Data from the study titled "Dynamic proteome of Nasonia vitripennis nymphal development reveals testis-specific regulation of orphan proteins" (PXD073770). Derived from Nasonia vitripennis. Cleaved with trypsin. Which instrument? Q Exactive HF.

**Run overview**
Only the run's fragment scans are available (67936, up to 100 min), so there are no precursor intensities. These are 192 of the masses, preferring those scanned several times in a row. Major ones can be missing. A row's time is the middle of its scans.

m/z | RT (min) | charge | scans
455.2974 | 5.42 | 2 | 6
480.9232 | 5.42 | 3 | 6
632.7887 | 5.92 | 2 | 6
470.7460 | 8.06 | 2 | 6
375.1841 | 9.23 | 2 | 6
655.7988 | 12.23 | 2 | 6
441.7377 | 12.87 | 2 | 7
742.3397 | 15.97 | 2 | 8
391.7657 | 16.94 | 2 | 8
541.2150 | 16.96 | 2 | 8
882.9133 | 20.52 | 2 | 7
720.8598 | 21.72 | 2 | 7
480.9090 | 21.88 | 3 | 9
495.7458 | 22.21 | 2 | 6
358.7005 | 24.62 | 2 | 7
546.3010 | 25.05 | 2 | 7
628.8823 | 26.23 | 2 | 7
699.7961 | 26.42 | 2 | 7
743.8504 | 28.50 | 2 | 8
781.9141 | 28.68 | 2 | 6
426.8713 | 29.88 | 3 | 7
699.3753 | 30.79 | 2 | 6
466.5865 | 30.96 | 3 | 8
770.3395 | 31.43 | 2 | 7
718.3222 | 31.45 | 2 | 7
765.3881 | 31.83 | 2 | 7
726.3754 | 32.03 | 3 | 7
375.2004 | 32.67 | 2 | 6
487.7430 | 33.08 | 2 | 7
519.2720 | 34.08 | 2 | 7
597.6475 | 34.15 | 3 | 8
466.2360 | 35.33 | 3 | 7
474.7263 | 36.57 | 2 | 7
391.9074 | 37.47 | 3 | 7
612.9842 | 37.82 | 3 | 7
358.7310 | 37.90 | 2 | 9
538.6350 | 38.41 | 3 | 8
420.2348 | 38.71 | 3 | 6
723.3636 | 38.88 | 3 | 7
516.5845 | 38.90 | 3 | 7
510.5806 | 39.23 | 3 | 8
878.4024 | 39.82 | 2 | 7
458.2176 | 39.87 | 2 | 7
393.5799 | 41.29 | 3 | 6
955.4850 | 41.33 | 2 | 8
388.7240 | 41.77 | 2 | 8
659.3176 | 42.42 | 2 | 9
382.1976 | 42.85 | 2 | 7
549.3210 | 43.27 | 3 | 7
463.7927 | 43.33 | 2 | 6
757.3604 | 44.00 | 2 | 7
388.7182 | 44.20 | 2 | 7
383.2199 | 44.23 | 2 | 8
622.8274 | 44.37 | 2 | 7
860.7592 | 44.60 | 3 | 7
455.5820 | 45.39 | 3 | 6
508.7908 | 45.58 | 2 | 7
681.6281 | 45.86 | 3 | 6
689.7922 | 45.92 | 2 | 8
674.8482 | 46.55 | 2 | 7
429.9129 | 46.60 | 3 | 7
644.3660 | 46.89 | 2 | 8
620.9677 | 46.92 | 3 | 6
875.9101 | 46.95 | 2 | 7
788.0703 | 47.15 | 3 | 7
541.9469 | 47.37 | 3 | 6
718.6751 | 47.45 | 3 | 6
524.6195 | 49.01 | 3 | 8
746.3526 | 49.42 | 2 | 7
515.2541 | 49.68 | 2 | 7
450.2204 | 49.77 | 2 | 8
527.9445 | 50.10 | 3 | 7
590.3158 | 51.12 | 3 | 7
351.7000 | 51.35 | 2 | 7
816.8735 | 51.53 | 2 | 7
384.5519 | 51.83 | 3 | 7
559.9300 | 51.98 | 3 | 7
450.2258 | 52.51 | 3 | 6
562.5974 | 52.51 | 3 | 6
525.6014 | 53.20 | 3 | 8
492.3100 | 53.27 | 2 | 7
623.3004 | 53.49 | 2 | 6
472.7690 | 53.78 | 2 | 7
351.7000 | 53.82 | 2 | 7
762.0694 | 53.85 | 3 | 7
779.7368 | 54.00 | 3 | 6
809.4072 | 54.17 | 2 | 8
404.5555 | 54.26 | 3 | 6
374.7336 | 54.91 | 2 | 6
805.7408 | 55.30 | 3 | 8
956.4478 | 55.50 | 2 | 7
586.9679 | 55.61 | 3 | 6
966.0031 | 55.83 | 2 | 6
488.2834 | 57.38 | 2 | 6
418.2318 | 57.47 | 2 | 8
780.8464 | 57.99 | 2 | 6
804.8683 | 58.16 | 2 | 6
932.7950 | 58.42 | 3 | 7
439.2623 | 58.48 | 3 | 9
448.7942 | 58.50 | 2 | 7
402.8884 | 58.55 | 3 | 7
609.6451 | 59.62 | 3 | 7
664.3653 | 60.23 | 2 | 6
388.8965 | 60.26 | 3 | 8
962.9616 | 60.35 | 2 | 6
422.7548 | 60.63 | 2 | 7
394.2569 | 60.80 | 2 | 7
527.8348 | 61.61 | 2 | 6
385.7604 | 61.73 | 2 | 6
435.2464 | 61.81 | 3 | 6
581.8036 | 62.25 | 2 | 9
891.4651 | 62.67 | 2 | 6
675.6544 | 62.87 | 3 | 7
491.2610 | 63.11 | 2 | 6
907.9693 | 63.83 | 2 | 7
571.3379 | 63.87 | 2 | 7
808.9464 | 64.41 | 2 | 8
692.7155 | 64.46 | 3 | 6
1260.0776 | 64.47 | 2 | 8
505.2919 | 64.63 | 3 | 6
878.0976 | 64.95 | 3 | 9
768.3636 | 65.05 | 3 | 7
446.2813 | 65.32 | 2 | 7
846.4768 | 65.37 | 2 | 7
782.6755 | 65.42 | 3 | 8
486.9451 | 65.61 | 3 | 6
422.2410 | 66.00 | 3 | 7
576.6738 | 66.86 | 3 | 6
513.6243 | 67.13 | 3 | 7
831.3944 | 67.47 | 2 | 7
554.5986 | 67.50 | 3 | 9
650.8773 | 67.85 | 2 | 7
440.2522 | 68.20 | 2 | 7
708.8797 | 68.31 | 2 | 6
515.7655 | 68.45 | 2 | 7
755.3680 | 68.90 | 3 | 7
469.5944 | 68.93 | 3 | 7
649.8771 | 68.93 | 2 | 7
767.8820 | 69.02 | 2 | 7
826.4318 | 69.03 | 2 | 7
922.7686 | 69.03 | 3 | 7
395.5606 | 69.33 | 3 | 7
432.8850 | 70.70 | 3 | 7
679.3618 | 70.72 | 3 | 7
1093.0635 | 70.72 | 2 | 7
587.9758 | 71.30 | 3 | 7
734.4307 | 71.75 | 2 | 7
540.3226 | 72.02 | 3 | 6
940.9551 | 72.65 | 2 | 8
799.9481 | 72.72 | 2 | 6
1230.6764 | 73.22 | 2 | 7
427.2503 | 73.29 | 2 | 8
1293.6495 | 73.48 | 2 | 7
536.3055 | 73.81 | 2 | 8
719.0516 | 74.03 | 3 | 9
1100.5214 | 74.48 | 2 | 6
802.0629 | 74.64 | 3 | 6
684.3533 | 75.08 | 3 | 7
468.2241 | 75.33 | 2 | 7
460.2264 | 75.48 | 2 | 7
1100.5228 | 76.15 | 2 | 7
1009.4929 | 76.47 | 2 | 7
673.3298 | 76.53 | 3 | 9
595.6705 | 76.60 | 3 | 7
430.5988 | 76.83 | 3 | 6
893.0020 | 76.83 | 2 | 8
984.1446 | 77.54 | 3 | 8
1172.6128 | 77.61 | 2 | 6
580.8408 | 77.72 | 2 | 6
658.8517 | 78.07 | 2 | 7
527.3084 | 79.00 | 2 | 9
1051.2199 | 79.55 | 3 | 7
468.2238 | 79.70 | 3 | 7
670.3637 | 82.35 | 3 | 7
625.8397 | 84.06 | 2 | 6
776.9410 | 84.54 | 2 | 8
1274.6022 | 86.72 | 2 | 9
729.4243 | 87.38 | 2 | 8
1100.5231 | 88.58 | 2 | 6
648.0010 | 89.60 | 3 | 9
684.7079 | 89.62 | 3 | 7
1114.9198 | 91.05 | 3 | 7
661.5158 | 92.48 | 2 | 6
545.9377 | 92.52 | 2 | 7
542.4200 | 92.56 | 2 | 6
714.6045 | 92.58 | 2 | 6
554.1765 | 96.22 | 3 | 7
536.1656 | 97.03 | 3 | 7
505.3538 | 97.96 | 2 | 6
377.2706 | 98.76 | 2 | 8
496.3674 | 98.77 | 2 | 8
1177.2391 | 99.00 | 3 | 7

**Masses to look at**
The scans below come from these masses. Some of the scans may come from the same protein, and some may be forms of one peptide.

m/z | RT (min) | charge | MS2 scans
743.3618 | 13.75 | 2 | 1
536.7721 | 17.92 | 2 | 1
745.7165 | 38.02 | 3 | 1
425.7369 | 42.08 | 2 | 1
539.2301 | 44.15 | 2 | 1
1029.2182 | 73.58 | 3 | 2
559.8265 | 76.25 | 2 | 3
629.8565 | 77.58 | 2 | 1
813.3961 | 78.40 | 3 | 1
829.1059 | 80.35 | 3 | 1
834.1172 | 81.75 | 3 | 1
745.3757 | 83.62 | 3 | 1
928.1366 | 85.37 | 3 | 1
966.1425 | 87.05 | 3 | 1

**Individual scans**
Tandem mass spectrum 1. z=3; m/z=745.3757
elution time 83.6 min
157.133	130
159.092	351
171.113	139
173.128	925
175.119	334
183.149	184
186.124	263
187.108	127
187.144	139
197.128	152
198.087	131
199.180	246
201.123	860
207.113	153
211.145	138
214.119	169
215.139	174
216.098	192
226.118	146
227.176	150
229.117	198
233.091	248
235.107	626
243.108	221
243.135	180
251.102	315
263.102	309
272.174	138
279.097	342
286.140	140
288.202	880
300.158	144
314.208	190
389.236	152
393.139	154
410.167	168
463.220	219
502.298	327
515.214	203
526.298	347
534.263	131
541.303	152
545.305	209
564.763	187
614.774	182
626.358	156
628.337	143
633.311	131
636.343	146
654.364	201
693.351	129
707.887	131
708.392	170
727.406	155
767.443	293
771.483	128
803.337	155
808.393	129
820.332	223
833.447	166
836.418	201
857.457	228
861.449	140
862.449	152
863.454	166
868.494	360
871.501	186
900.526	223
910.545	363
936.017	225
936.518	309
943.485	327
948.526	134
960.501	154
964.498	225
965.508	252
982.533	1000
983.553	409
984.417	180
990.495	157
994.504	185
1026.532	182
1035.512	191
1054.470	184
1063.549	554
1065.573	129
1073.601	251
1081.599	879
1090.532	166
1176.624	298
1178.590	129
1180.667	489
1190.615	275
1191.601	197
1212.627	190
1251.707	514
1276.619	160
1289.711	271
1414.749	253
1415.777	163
Labelled peaks: y3 389.236 | y4 526.298 | y5 654.364 | y6 767.443 | y7 868.494 | y8 982.533 | y9 1081.599 | y9^2 541.303 | y10 1180.667 | y11 1251.707 | y11^2 626.358 | y12 1414.749 | y12^2 707.887 | y15^2 857.457 | b2 279.097 | b3 393.139 | y5-18 636.343 | y8-17 965.508 | b18-18^2 1035.512 | a2 251.102 | internal ADLY 463.220 | y12^2 13C 708.392
Call: YDNQADLYAVVNTLQHLEK
Confidence: 99%
Protein: Vacuolar protein sorting-associated protein 28 homolog (100114195, A0A7M7GCK2)

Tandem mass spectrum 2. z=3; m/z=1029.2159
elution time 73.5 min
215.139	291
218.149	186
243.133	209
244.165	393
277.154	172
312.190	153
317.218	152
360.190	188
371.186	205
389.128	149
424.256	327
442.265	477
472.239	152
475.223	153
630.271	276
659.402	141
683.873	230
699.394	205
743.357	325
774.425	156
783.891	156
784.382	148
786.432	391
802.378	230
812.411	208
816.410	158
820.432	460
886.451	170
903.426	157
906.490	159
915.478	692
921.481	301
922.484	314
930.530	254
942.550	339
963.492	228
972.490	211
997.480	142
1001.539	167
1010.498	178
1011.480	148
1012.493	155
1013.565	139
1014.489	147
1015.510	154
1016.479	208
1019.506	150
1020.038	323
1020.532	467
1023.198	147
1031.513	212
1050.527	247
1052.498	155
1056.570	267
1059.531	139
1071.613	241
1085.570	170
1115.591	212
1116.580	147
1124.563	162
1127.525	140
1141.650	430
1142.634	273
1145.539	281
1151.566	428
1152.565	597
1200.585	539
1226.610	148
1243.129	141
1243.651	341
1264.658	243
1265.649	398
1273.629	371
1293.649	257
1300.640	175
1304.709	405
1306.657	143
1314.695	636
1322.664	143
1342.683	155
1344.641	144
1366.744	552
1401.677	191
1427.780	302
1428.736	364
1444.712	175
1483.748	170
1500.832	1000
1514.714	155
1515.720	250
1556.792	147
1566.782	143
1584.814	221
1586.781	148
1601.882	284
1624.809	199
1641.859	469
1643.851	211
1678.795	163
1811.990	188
Labelled peaks: y2 244.165 | y4 442.265 | y7 699.394 | y8 786.432 | y11 1141.650 | y12 1304.709 | y14 1500.832 | y15 1601.882 | y17 1811.990 | b2 243.133 | b3 371.186 | b4 472.239 | b7 816.410 | b8 915.478 | b10 1145.539 | b11 1273.629 | b13 1483.748 | b14 1584.814 | b17^2 972.490 | b19^2 1085.570 | b23^2 1265.649 | y4-18 424.256 | b9-18 1012.493 | b10-18 1127.525 | b14-18 1566.782 | b14-18^2 783.891 | b14-17^2 784.382 | b17-18^2 963.492 | b18-18^2 1020.038 | b18-17^2 1020.532 | a2 215.139 | precursor-17^3 1023.198 | internal PIT 312.190 | internal PVY 360.190
Call: IEQTKTDVDDKPITPVYILESGSIPTPK with an M+1 precursor
Confidence: 99%
Protein: Peptidyl-prolyl cis-trans isomerase (A0A7M7QLW0)

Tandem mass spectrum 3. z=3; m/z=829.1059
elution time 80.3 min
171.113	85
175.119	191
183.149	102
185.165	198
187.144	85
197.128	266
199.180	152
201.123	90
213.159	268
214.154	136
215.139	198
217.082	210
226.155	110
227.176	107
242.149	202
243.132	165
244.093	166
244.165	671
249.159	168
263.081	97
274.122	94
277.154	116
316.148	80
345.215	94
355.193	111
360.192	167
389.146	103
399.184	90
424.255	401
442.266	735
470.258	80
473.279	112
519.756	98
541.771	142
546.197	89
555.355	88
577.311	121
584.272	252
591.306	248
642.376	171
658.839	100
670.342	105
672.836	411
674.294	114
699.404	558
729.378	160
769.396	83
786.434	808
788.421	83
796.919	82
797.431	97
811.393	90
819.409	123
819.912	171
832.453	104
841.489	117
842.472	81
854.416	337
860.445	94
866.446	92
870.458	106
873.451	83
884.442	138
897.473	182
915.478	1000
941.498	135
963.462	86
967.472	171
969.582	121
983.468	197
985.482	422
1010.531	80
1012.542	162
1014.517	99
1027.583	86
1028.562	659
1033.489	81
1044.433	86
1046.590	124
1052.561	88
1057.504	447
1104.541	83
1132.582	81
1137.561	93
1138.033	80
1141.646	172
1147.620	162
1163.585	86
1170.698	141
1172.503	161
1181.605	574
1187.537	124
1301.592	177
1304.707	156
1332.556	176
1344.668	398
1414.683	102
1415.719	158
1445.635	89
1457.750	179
Labelled peaks: y2 244.165 | y3 345.215 | y4 442.266 | y6 642.376 | y7 699.404 | y8 786.434 | y9 915.478 | y10 1028.562 | y11 1141.646 | y12 1304.707 | b2 217.082 | b3 316.148 | b6 674.294 | b8 884.442 | b9 985.482 | b10^2 541.771 | b11 1181.605 | b11^2 591.306 | b12 1344.668 | b12^2 672.836 | b13 1457.750 | b13^2 729.378 | y2-18 226.155 | y4-18 424.255 | y9-18 897.473 | b9-18 967.472 | b11-18 1163.585 | internal IT-28 187.144 | internal PV 197.128 | internal IL-28 199.180 | internal SI 201.123 | internal IT 215.139 | internal IL 227.176 | internal LE 243.132 | internal YI-28 249.159 | internal YI 277.154 | internal PVY 360.192
Call: TDVDDKPITPVYILESGSIPTPK
Confidence: 99%
Protein: Peptidyl-prolyl cis-trans isomerase (A0A7M7QLW0)

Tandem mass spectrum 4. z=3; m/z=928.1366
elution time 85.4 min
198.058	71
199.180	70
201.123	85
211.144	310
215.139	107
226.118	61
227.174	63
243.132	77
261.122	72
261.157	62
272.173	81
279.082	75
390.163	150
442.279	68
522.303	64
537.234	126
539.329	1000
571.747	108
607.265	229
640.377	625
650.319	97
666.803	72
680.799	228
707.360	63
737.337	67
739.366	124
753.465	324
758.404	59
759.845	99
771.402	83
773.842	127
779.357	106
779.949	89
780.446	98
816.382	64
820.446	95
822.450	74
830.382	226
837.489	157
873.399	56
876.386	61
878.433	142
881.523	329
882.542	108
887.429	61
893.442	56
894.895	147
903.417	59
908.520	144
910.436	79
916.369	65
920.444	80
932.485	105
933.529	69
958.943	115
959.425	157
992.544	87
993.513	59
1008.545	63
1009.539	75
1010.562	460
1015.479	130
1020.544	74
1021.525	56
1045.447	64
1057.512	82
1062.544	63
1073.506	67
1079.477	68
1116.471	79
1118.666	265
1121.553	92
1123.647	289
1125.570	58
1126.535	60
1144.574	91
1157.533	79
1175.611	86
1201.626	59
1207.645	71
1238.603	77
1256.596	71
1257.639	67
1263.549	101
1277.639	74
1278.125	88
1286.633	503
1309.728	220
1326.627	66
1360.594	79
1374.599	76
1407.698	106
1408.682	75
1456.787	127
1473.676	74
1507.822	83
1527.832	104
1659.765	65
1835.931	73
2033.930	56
Labelled peaks: y4 442.279 | y5 539.329 | y6 640.377 | y7 753.465 | y8 881.523 | y9 1010.562 | y10 1123.647 | y11 1309.728 | y12 1456.787 | y13 1527.832 | y23^2 1286.633 | b2 211.144 | b11 1126.535 | b13 1326.627 | b14 1473.676 | b14^2 737.337 | b15 1659.765 | b15^2 830.382 | b18^2 1015.479 | y5-17 522.303 | y9-18 992.544 | y23-18^2 1277.639 | y23-17^2 1278.125 | internal LT 215.139 | internal LE 243.132
Call: LPPSFGGGFEHEAFWLEQLTPPAVR
Confidence: 99%
Protein: Uncharacterized protein (A0A7M7QH95)
Probable co-eluting peptide: GKEAPQLLAPIPYEFIA (2+), giving y6 739.366 | b8 837.489 | b9 908.520 | y9 1020.544 | b14 1507.822

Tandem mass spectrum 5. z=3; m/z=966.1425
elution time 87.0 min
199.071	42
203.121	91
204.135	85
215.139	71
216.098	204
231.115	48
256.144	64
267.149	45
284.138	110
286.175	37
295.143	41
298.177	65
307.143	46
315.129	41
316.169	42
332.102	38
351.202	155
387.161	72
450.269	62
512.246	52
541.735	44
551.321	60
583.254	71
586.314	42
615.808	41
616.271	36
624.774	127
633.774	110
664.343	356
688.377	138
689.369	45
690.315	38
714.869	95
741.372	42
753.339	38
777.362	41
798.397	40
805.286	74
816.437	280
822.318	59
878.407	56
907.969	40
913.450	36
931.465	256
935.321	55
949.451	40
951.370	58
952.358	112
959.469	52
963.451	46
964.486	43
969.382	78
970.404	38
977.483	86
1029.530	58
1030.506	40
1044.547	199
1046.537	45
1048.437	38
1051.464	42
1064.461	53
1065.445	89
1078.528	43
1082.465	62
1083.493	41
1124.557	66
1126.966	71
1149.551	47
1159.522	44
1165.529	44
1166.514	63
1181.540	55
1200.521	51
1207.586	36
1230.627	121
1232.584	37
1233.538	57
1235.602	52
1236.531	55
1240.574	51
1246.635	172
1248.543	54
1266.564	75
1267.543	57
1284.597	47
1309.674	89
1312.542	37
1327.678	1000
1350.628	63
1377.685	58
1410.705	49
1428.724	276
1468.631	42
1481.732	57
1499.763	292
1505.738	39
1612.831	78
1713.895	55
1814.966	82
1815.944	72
Labelled peaks: y2 204.135 | y3 351.202 | y4 450.269 | y5 551.321 | y6 688.377 | y8 816.437 | y9 931.465 | y10 1044.547 | y11 1230.627 | y11^2 615.808 | y12 1327.678 | y12^2 664.343 | y13 1428.724 | y13^2 714.869 | y14 1499.763 | y15 1612.831 | y16 1713.895 | y17^2 907.969 | b2 216.098 | b4 387.161 | b7 822.318 | b8 969.382 | b9 1082.465 | y9-18 913.450 | y12-18 1309.674 | y13-18 1410.705 | y14-18^2 741.372 | y19-17^2 1029.530 | y22-18^2 1246.635 | b2-17 199.071 | b7-17 805.286 | b8-18 951.370 | b8-17 952.358 | b9-18 1064.461 | b9-17 1065.445 | b11-18 1266.564 | b11-17 1267.543 | internal IT 215.139 | internal PW-28 256.144 | internal FF-28 267.149 | internal PW 284.138 | internal TIA 286.175 | internal FF 295.143 | internal NGC[+57.0215] 332.102 | internal PWLD 512.246
Call: NTNGC[+57.0215]QFFITTIATPWLDGAHTVFGK
Confidence: 99%
Protein: Peptidyl-prolyl cis-trans isomerase (A0A7M7QLW0)

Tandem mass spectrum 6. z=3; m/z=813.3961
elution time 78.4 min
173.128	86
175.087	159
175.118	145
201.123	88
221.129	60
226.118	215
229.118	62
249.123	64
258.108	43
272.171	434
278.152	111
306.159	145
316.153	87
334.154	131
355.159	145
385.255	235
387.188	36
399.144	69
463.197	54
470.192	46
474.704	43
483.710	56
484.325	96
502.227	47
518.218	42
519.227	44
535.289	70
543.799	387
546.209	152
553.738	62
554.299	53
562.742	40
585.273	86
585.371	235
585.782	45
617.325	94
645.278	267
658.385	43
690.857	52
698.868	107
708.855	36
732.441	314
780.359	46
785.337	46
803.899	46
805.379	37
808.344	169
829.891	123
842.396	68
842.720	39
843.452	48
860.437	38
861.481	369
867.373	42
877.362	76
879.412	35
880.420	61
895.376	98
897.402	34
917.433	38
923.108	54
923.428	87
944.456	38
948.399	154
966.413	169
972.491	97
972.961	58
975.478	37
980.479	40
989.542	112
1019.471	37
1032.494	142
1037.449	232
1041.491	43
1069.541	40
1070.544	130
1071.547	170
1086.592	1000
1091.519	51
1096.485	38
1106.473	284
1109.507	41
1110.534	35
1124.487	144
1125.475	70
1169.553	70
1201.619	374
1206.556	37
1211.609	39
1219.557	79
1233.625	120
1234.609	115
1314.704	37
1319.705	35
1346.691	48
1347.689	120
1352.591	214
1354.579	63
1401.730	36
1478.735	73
Labelled peaks: y1 175.118 | y2 272.171 | y3 385.255 | y4 484.325 | y5 585.371 | y6 732.441 | y7 861.481 | y8 989.542 | y9 1086.592 | y9^2 543.799 | y10 1201.619 | y11 1314.704 | y12 1401.730 | b3 399.144 | b4 546.209 | b5 645.278 | b6 808.344 | b7 895.376 | b8 966.413 | b8^2 483.710 | b9 1037.449 | b9^2 519.227 | b10 1124.487 | b10^2 562.742 | b12 1352.591 | y9-17^2 535.289 | b7-18 877.362 | b8-18 948.399 | b8-18^2 474.704 | b10-18 1106.473 | b10-18^2 553.738 | b11-18 1219.557 | a4 518.218 | a10 1096.485 | internal SI-28 173.128 | internal SI 201.123 | internal FT-28 221.129 | internal PQ 226.118 | internal ID 229.118 | internal FT 249.123 | internal QE 258.108 | internal PQE 355.159 | internal ASID 387.188 | internal PQEF 502.227
Call: C[+57.0215]THFVYSAASIDPQEFTVIPR
Confidence: 99%
Protein: Uncharacterized protein (A0A7M7QH95)

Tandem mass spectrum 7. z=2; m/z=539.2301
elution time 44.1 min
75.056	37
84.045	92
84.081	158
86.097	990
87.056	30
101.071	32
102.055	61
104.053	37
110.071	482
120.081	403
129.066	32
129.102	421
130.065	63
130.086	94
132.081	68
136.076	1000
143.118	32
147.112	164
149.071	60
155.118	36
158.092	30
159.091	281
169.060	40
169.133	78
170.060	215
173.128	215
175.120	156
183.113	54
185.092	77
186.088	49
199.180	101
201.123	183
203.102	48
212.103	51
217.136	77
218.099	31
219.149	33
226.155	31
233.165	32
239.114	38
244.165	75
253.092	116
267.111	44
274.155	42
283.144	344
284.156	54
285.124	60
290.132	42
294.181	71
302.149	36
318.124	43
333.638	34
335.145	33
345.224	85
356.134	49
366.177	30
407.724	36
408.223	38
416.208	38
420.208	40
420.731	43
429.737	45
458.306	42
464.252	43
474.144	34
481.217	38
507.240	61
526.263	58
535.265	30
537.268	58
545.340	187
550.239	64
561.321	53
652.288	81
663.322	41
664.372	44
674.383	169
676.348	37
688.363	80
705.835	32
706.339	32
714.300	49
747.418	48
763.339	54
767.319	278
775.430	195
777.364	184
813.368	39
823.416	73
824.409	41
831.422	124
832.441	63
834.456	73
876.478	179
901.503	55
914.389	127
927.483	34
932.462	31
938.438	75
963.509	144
Labelled peaks: y1 147.112 | y2 294.181 | y3 408.223 | y4 537.268 | y5 652.288 | y6 767.319 | y7 914.389 | y1-18 129.102 | y1-17 130.086 | a2 283.144 | internal DDEN 474.144 | immonium E-18 84.045 | immonium K-17 84.081 | immonium N 87.056 | immonium E 102.055 | immonium F 120.081 | immonium Y 136.076
Call: YFDDENFK
Confidence: 99%
Protein: Peptidyl-prolyl cis-trans isomerase (A0A7M7QLW0)
Probable co-eluting peptide: LSTTESLGLR (2+), giving y1 175.120 | b2 201.123 | y3 345.224 | y4 458.306 | y5 545.340 | y6 674.383 | y7 775.430 | y8 876.478 | y9 963.509

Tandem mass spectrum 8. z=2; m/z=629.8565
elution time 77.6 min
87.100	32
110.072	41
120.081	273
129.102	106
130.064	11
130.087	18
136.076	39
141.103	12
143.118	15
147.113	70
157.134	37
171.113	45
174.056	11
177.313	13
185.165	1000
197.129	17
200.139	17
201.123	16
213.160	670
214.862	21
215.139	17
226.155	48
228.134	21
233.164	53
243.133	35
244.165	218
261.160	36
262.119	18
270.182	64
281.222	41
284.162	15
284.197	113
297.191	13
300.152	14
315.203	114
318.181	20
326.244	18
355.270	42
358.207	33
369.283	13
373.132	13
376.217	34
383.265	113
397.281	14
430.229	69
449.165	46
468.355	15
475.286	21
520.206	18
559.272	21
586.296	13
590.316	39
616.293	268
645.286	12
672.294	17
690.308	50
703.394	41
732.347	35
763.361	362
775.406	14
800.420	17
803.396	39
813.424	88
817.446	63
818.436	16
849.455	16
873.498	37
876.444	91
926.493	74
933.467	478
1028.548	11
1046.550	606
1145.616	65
Labelled peaks: y1 147.113 | y2 244.165 | y3 315.203 | y4 430.229 | y5 559.272 | y6 616.293 | y7 763.361 | y8 876.444 | y9 933.467 | y10 1046.550 | y11 1145.616 | b2 213.160 | b3 326.244 | b4 383.265 | y1-18 129.102 | y1-17 130.087 | y2-18 226.155 | y3-18 297.191 | y10-18 1028.548 | b9-18 926.493 | a2 185.165 | a4 355.270 | internal LG-28 143.118 | internal LG 171.113 | internal LF-28 233.164 | internal LF 261.160 | internal VLG 270.182 | internal LGL 284.197 | internal GLF 318.181 | internal GEDA 373.132 | internal FGED 449.165 | immonium F 120.081
Call: IVLGLFGEDAPK
Confidence: 99%
Protein: Peptidyl-prolyl cis-trans isomerase (A0A7M7QLW0)
Probable co-eluting peptide: AIYHTLNLFNLDVTQK (3+), giving y3 376.217 | y4 475.286 | b5 586.296 | y5 590.316 | y6 703.394 | b7 813.424 | y7 817.446

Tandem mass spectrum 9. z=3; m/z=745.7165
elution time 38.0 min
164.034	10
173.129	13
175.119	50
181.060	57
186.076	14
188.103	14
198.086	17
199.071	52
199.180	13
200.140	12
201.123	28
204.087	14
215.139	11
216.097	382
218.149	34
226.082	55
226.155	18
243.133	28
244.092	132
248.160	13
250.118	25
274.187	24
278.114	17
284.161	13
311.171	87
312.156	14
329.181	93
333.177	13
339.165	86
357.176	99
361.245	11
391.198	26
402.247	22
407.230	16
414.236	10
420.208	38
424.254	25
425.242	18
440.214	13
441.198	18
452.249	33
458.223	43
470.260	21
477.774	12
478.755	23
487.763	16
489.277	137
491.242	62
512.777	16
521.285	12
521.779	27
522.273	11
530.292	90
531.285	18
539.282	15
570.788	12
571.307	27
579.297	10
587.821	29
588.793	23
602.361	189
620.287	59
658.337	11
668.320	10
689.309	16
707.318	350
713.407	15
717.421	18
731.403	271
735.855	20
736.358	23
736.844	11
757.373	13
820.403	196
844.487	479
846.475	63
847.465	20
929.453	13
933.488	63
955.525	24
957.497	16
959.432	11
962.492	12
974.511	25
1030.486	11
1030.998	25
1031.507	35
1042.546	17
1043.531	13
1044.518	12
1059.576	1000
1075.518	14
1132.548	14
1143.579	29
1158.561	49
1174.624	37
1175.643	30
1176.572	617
Labelled peaks: none made
Call: no confident match

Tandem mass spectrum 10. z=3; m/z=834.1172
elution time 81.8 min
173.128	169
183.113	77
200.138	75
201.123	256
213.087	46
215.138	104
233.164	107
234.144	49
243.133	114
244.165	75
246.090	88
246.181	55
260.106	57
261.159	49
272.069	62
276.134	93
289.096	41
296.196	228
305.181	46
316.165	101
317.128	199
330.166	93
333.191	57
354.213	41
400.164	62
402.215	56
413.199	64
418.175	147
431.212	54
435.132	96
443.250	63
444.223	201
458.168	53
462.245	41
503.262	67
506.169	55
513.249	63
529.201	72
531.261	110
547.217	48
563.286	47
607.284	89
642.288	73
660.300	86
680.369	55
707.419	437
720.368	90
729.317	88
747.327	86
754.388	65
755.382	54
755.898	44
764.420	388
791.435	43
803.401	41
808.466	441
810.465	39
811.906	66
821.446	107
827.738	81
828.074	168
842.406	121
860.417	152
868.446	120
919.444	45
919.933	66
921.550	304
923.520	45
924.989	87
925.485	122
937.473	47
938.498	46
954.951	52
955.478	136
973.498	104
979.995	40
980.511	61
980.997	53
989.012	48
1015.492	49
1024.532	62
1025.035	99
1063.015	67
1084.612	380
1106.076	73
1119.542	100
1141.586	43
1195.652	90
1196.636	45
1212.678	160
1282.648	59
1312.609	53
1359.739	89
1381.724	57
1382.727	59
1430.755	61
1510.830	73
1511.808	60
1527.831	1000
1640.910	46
Labelled peaks: y2 246.181 | y6 707.419 | y6^2 354.213 | y7 808.466 | y8 921.550 | y9 1084.612 | y10 1212.678 | y11 1359.739 | y11^2 680.369 | y13 1527.831 | y13^2 764.420 | y14 1640.910 | b2 201.123 | b4 443.250 | b9 860.417 | b10 973.498 | b12 1141.586 | y7-17 791.435 | y10-17 1195.652 | y13-17^2 755.898 | b2-18 183.113 | b3-18 296.196 | b9-18 842.406 | b20-17^2 1063.015 | a2 173.128 | internal IT 215.138 | internal LE 243.133 | internal GGM 246.090 | internal GMA 260.106 | internal FQ 276.134 | internal PAF 316.165 | internal GGMA 317.128 | internal SLE 330.166 | internal SLET 431.212 | internal PAFQ 444.223 | internal PNHI 462.245 | internal PAFQY 607.284 | internal PAFQYI 720.368
Call: ISLETGGMAIPAFQYITPNHIVK
Confidence: 99%
Protein: K Homology domain-containing protein (A0A7M7TBX2)

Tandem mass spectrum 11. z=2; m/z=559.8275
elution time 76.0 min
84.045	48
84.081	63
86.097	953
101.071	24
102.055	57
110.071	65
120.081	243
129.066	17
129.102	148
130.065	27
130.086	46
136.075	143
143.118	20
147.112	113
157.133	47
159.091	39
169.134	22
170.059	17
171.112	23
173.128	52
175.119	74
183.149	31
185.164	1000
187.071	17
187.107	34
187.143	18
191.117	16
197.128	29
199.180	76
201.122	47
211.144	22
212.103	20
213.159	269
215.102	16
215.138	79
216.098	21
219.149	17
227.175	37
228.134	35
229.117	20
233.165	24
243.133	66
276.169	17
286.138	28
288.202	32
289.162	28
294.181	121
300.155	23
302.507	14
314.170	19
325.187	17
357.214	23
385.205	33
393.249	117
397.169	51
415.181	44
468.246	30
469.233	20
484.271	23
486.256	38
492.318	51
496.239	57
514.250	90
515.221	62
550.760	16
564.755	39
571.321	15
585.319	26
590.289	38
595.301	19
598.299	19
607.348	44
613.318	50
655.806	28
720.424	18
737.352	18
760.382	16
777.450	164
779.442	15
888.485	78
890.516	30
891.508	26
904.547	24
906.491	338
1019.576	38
Labelled peaks: y1 147.112 | y2 294.181 | y3 393.249 | y4 492.318 | y5 607.348 | y6 720.424 | y7 777.450 | y8 906.491 | y9 1019.576 | b2 213.159 | y1-18 129.102 | y1-17 130.086 | y2-18 276.169 | y8-18 888.485 | a2 185.164 | internal GL-28 143.118 | internal GL 171.112 | internal EG 187.071 | internal DV-28 187.107 | internal LD-28 201.122 | internal DV 215.102 | internal IE-28 215.138 | internal LD 229.117 | internal IE 243.133 | internal GLD 286.138 | internal IEG 300.155 | internal DVV 314.170 | internal GLDV 385.205 | internal EGLD 415.181 | immonium E-18 84.045 | immonium K-17 84.081 | immonium L/I 86.097 | immonium E 102.055 | immonium F 120.081
Call: VIEGLDVVFK
Confidence: 99%
Protein: Peptidyl-prolyl cis-trans isomerase (A0A7M7QLW0)

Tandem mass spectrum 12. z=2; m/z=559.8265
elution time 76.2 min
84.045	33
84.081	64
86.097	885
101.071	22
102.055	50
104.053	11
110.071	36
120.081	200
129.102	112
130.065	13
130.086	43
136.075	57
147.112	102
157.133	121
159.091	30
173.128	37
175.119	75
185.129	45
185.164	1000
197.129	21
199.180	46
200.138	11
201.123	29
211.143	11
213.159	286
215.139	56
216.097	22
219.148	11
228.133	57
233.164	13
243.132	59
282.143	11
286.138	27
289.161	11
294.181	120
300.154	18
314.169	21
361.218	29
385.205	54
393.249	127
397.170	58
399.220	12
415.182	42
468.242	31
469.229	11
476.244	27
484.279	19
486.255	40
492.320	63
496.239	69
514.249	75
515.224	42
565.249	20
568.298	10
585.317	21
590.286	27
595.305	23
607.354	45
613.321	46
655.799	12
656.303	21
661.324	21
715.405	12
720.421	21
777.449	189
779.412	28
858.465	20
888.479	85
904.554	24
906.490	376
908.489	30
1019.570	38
The same precursor as scan 11 and at about the same time. Recurring here: scan 11's y1, y2, y3, y4, y6, y7, y8 and y9.
Labelled peaks: y1 147.112 | y2 294.181 | y3 393.249 | y4 492.320 | y6 720.421 | y7 777.449 | y8 906.490 | y9 1019.570 | b2 213.159 | b4 399.220 | y1-18 129.102 | y1-17 130.086 | y8-18 888.479 | a2 185.164 | internal IE-28 215.139 | internal IE 243.132 | internal IEG-18 282.143 | internal GLD 286.138 | internal IEG 300.154 | internal DVV 314.169 | internal GLDV 385.205 | internal EGLD 415.182 | immonium E-18 84.045 | immonium K-17 84.081 | immonium L/I 86.097 | immonium E 102.055 | immonium F 120.081
Call: VIEGLDVVFK
Confidence: 99%
Protein: Peptidyl-prolyl cis-trans isomerase (A0A7M7QLW0)

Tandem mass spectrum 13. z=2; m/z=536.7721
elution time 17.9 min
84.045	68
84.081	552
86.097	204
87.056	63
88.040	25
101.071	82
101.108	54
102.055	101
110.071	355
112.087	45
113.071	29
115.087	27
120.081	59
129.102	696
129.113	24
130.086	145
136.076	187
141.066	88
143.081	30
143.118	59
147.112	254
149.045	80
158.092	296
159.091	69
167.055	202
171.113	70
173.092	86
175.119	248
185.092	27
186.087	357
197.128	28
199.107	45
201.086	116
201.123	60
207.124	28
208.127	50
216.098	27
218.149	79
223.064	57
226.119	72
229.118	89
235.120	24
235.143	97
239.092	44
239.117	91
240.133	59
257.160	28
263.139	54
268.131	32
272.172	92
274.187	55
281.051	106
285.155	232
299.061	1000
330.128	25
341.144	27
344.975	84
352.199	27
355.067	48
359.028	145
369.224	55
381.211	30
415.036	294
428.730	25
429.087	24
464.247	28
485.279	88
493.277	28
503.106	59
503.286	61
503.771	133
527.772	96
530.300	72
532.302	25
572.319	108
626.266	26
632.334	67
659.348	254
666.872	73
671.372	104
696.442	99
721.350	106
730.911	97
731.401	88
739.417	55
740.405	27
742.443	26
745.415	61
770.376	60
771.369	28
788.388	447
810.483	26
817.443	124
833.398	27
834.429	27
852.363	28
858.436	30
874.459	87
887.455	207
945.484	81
Labelled peaks: y1 175.119 | y4 485.279 | y5 572.319 | y6 659.348 | y7 788.388 | y8 887.455 | b2 186.087 | b3 285.155 | y7-18 770.376 | y7-17 771.369 | b3-17 268.131 | a1 87.056 | a2 158.092 | a3 257.160 | precursor-18^2 527.772 | immonium E-18 84.045 | immonium E 102.055 | immonium R-17 112.087 | immonium R 129.113
Call: NAVESSPVNR
Confidence: 98%
Protein: Uncharacterized protein (A0A7M7QH95)

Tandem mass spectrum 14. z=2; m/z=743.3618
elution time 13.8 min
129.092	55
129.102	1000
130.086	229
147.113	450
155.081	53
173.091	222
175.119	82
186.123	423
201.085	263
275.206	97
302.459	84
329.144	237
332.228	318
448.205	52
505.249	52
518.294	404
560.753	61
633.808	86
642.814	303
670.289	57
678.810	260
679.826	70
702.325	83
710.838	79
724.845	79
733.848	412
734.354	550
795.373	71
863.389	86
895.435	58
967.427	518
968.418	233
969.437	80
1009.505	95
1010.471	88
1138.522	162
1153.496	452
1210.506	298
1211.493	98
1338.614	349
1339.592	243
Labelled peaks: none made
Call: unidentified

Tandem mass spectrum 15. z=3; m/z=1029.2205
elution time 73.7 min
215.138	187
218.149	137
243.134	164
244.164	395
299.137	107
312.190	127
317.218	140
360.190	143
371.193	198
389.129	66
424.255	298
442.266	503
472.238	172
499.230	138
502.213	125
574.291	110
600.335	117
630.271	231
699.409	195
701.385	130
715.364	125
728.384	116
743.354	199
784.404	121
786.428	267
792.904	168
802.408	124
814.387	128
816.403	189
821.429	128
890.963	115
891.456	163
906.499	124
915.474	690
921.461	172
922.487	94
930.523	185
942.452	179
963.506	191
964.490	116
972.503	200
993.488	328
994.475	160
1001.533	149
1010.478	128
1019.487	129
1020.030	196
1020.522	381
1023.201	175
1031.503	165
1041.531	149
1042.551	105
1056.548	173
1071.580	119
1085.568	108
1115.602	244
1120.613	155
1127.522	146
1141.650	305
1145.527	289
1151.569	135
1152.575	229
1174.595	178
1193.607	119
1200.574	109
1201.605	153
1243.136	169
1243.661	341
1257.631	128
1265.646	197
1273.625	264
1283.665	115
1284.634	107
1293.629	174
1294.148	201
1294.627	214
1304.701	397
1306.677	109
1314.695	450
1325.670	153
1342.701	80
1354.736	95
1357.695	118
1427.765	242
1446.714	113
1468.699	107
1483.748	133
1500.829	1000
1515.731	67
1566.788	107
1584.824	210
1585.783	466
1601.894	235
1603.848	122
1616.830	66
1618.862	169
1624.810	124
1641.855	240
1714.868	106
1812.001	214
Labelled peaks: y2 244.164 | y4 442.266 | y7 699.409 | y8 786.428 | y11 1141.650 | y12 1304.701 | y14 1500.829 | y15 1601.894 | y17 1812.001 | y17^2 906.499 | y23^2 1243.136 | b2 243.134 | b3 371.193 | b4 472.238 | b5 600.335 | b6 701.385 | b7 816.403 | b8 915.474 | b10 1145.527 | b11 1273.625 | b13 1483.748 | b14 1584.824 | b14^2 792.904 | b16^2 890.963 | b17^2 972.503 | b19^2 1085.568 | b21^2 1193.607 | b23^2 1265.646 | y4-18 424.255 | b10-18 1127.522 | b14-18 1566.788 | b14-17^2 784.404 | b17-18^2 963.506 | b18-18^2 1020.030 | b18-17^2 1020.522 | a2 215.138 | precursor-17^3 1023.201 | internal PIT 312.190 | internal PVY 360.190
Call: IEQTKTDVDDKPITPVYILESGSIPTPK with an M+1 precursor
Confidence: 99%
Protein: Peptidyl-prolyl cis-trans isomerase (A0A7M7QLW0)

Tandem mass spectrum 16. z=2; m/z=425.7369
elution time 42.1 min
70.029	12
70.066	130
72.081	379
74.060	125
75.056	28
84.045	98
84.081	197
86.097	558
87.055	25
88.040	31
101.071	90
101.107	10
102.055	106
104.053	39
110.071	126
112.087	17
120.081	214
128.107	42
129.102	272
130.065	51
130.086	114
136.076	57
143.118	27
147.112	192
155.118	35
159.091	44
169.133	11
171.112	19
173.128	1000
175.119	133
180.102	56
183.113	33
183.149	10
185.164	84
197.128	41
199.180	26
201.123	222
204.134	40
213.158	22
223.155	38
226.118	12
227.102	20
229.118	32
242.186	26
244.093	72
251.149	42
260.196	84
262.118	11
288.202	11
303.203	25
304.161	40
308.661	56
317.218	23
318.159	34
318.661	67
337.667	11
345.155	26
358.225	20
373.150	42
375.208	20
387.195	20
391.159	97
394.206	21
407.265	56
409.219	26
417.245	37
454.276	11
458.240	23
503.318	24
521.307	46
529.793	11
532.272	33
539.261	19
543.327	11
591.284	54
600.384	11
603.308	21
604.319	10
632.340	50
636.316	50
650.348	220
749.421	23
Labelled peaks: y1 147.112 | y2 260.196 | y3 407.265 | y4 521.307 | y5 650.348 | y6 749.421 | b2 201.123 | y1-18 129.102 | y1-17 130.086 | y2-18 242.186 | y5-18 632.340 | b2-18 183.113 | a1 74.060 | a2 173.128 | internal VE 229.118 | internal EN 244.093 | internal NF 262.118 | internal ENF-18 373.150 | internal ENF 391.159 | immonium V 72.081 | immonium E-18 84.045 | immonium K-17 84.081 | immonium L/I 86.097 | immonium N 87.055 | immonium K 101.107 | immonium E 102.055 | immonium F 120.081
Call: TVENFLK
Confidence: 99%
Protein: Peptidyl-prolyl cis-trans isomerase (A0A7M7QLW0)

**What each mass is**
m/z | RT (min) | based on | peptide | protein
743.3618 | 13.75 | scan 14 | no label | -
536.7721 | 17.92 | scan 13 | NAVESSPVNR | Uncharacterized protein (A0A7M7QH95)
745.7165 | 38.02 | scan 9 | no label | -
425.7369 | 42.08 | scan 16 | TVENFLK | Peptidyl-prolyl cis-trans isomerase (A0A7M7QLW0)
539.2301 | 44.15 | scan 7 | YFDDENFK | Peptidyl-prolyl cis-trans isomerase (A0A7M7QLW0)
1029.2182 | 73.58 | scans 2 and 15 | IEQTKTDVDDKPITPVYILESGSIPTPK with an M+1 precursor | Peptidyl-prolyl cis-trans isomerase (A0A7M7QLW0)
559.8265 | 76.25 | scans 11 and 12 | VIEGLDVVFK | Peptidyl-prolyl cis-trans isomerase (A0A7M7QLW0)
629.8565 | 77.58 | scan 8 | IVLGLFGEDAPK | Peptidyl-prolyl cis-trans isomerase (A0A7M7QLW0)
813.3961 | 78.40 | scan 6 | C[+57.0215]THFVYSAASIDPQEFTVIPR | Uncharacterized protein (A0A7M7QH95)
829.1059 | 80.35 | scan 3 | TDVDDKPITPVYILESGSIPTPK | Peptidyl-prolyl cis-trans isomerase (A0A7M7QLW0)
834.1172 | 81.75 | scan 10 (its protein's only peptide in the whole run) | ISLETGGMAIPAFQYITPNHIVK | K Homology domain-containing protein (A0A7M7TBX2) (rests on one peptide)
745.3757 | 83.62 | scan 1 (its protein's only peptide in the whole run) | YDNQADLYAVVNTLQHLEK | Vacuolar protein sorting-associated protein 28 homolog (A0A7M7GCK2) (rests on one peptide)
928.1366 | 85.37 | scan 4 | LPPSFGGGFEHEAFWLEQLTPPAVR | Uncharacterized protein (A0A7M7QH95)
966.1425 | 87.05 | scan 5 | NTNGC[+57.0215]QFFITTIATPWLDGAHTVFGK | Peptidyl-prolyl cis-trans isomerase (A0A7M7QLW0)

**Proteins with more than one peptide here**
- Scans 2, 3, 5, 7, 8, 11, 12, 15 and 16: 7 peptides of Peptidyl-prolyl cis-trans isomerase (A0A7M7QLW0). These scans cover residues 47-65, 110-117 and 134-197 of its 238 residues.
- Scans 4, 6 and 13: 3 peptides of Uncharacterized protein (A0A7M7QH95). These scans cover residues 45-54, 106-130 and 165-185 of its 195 residues.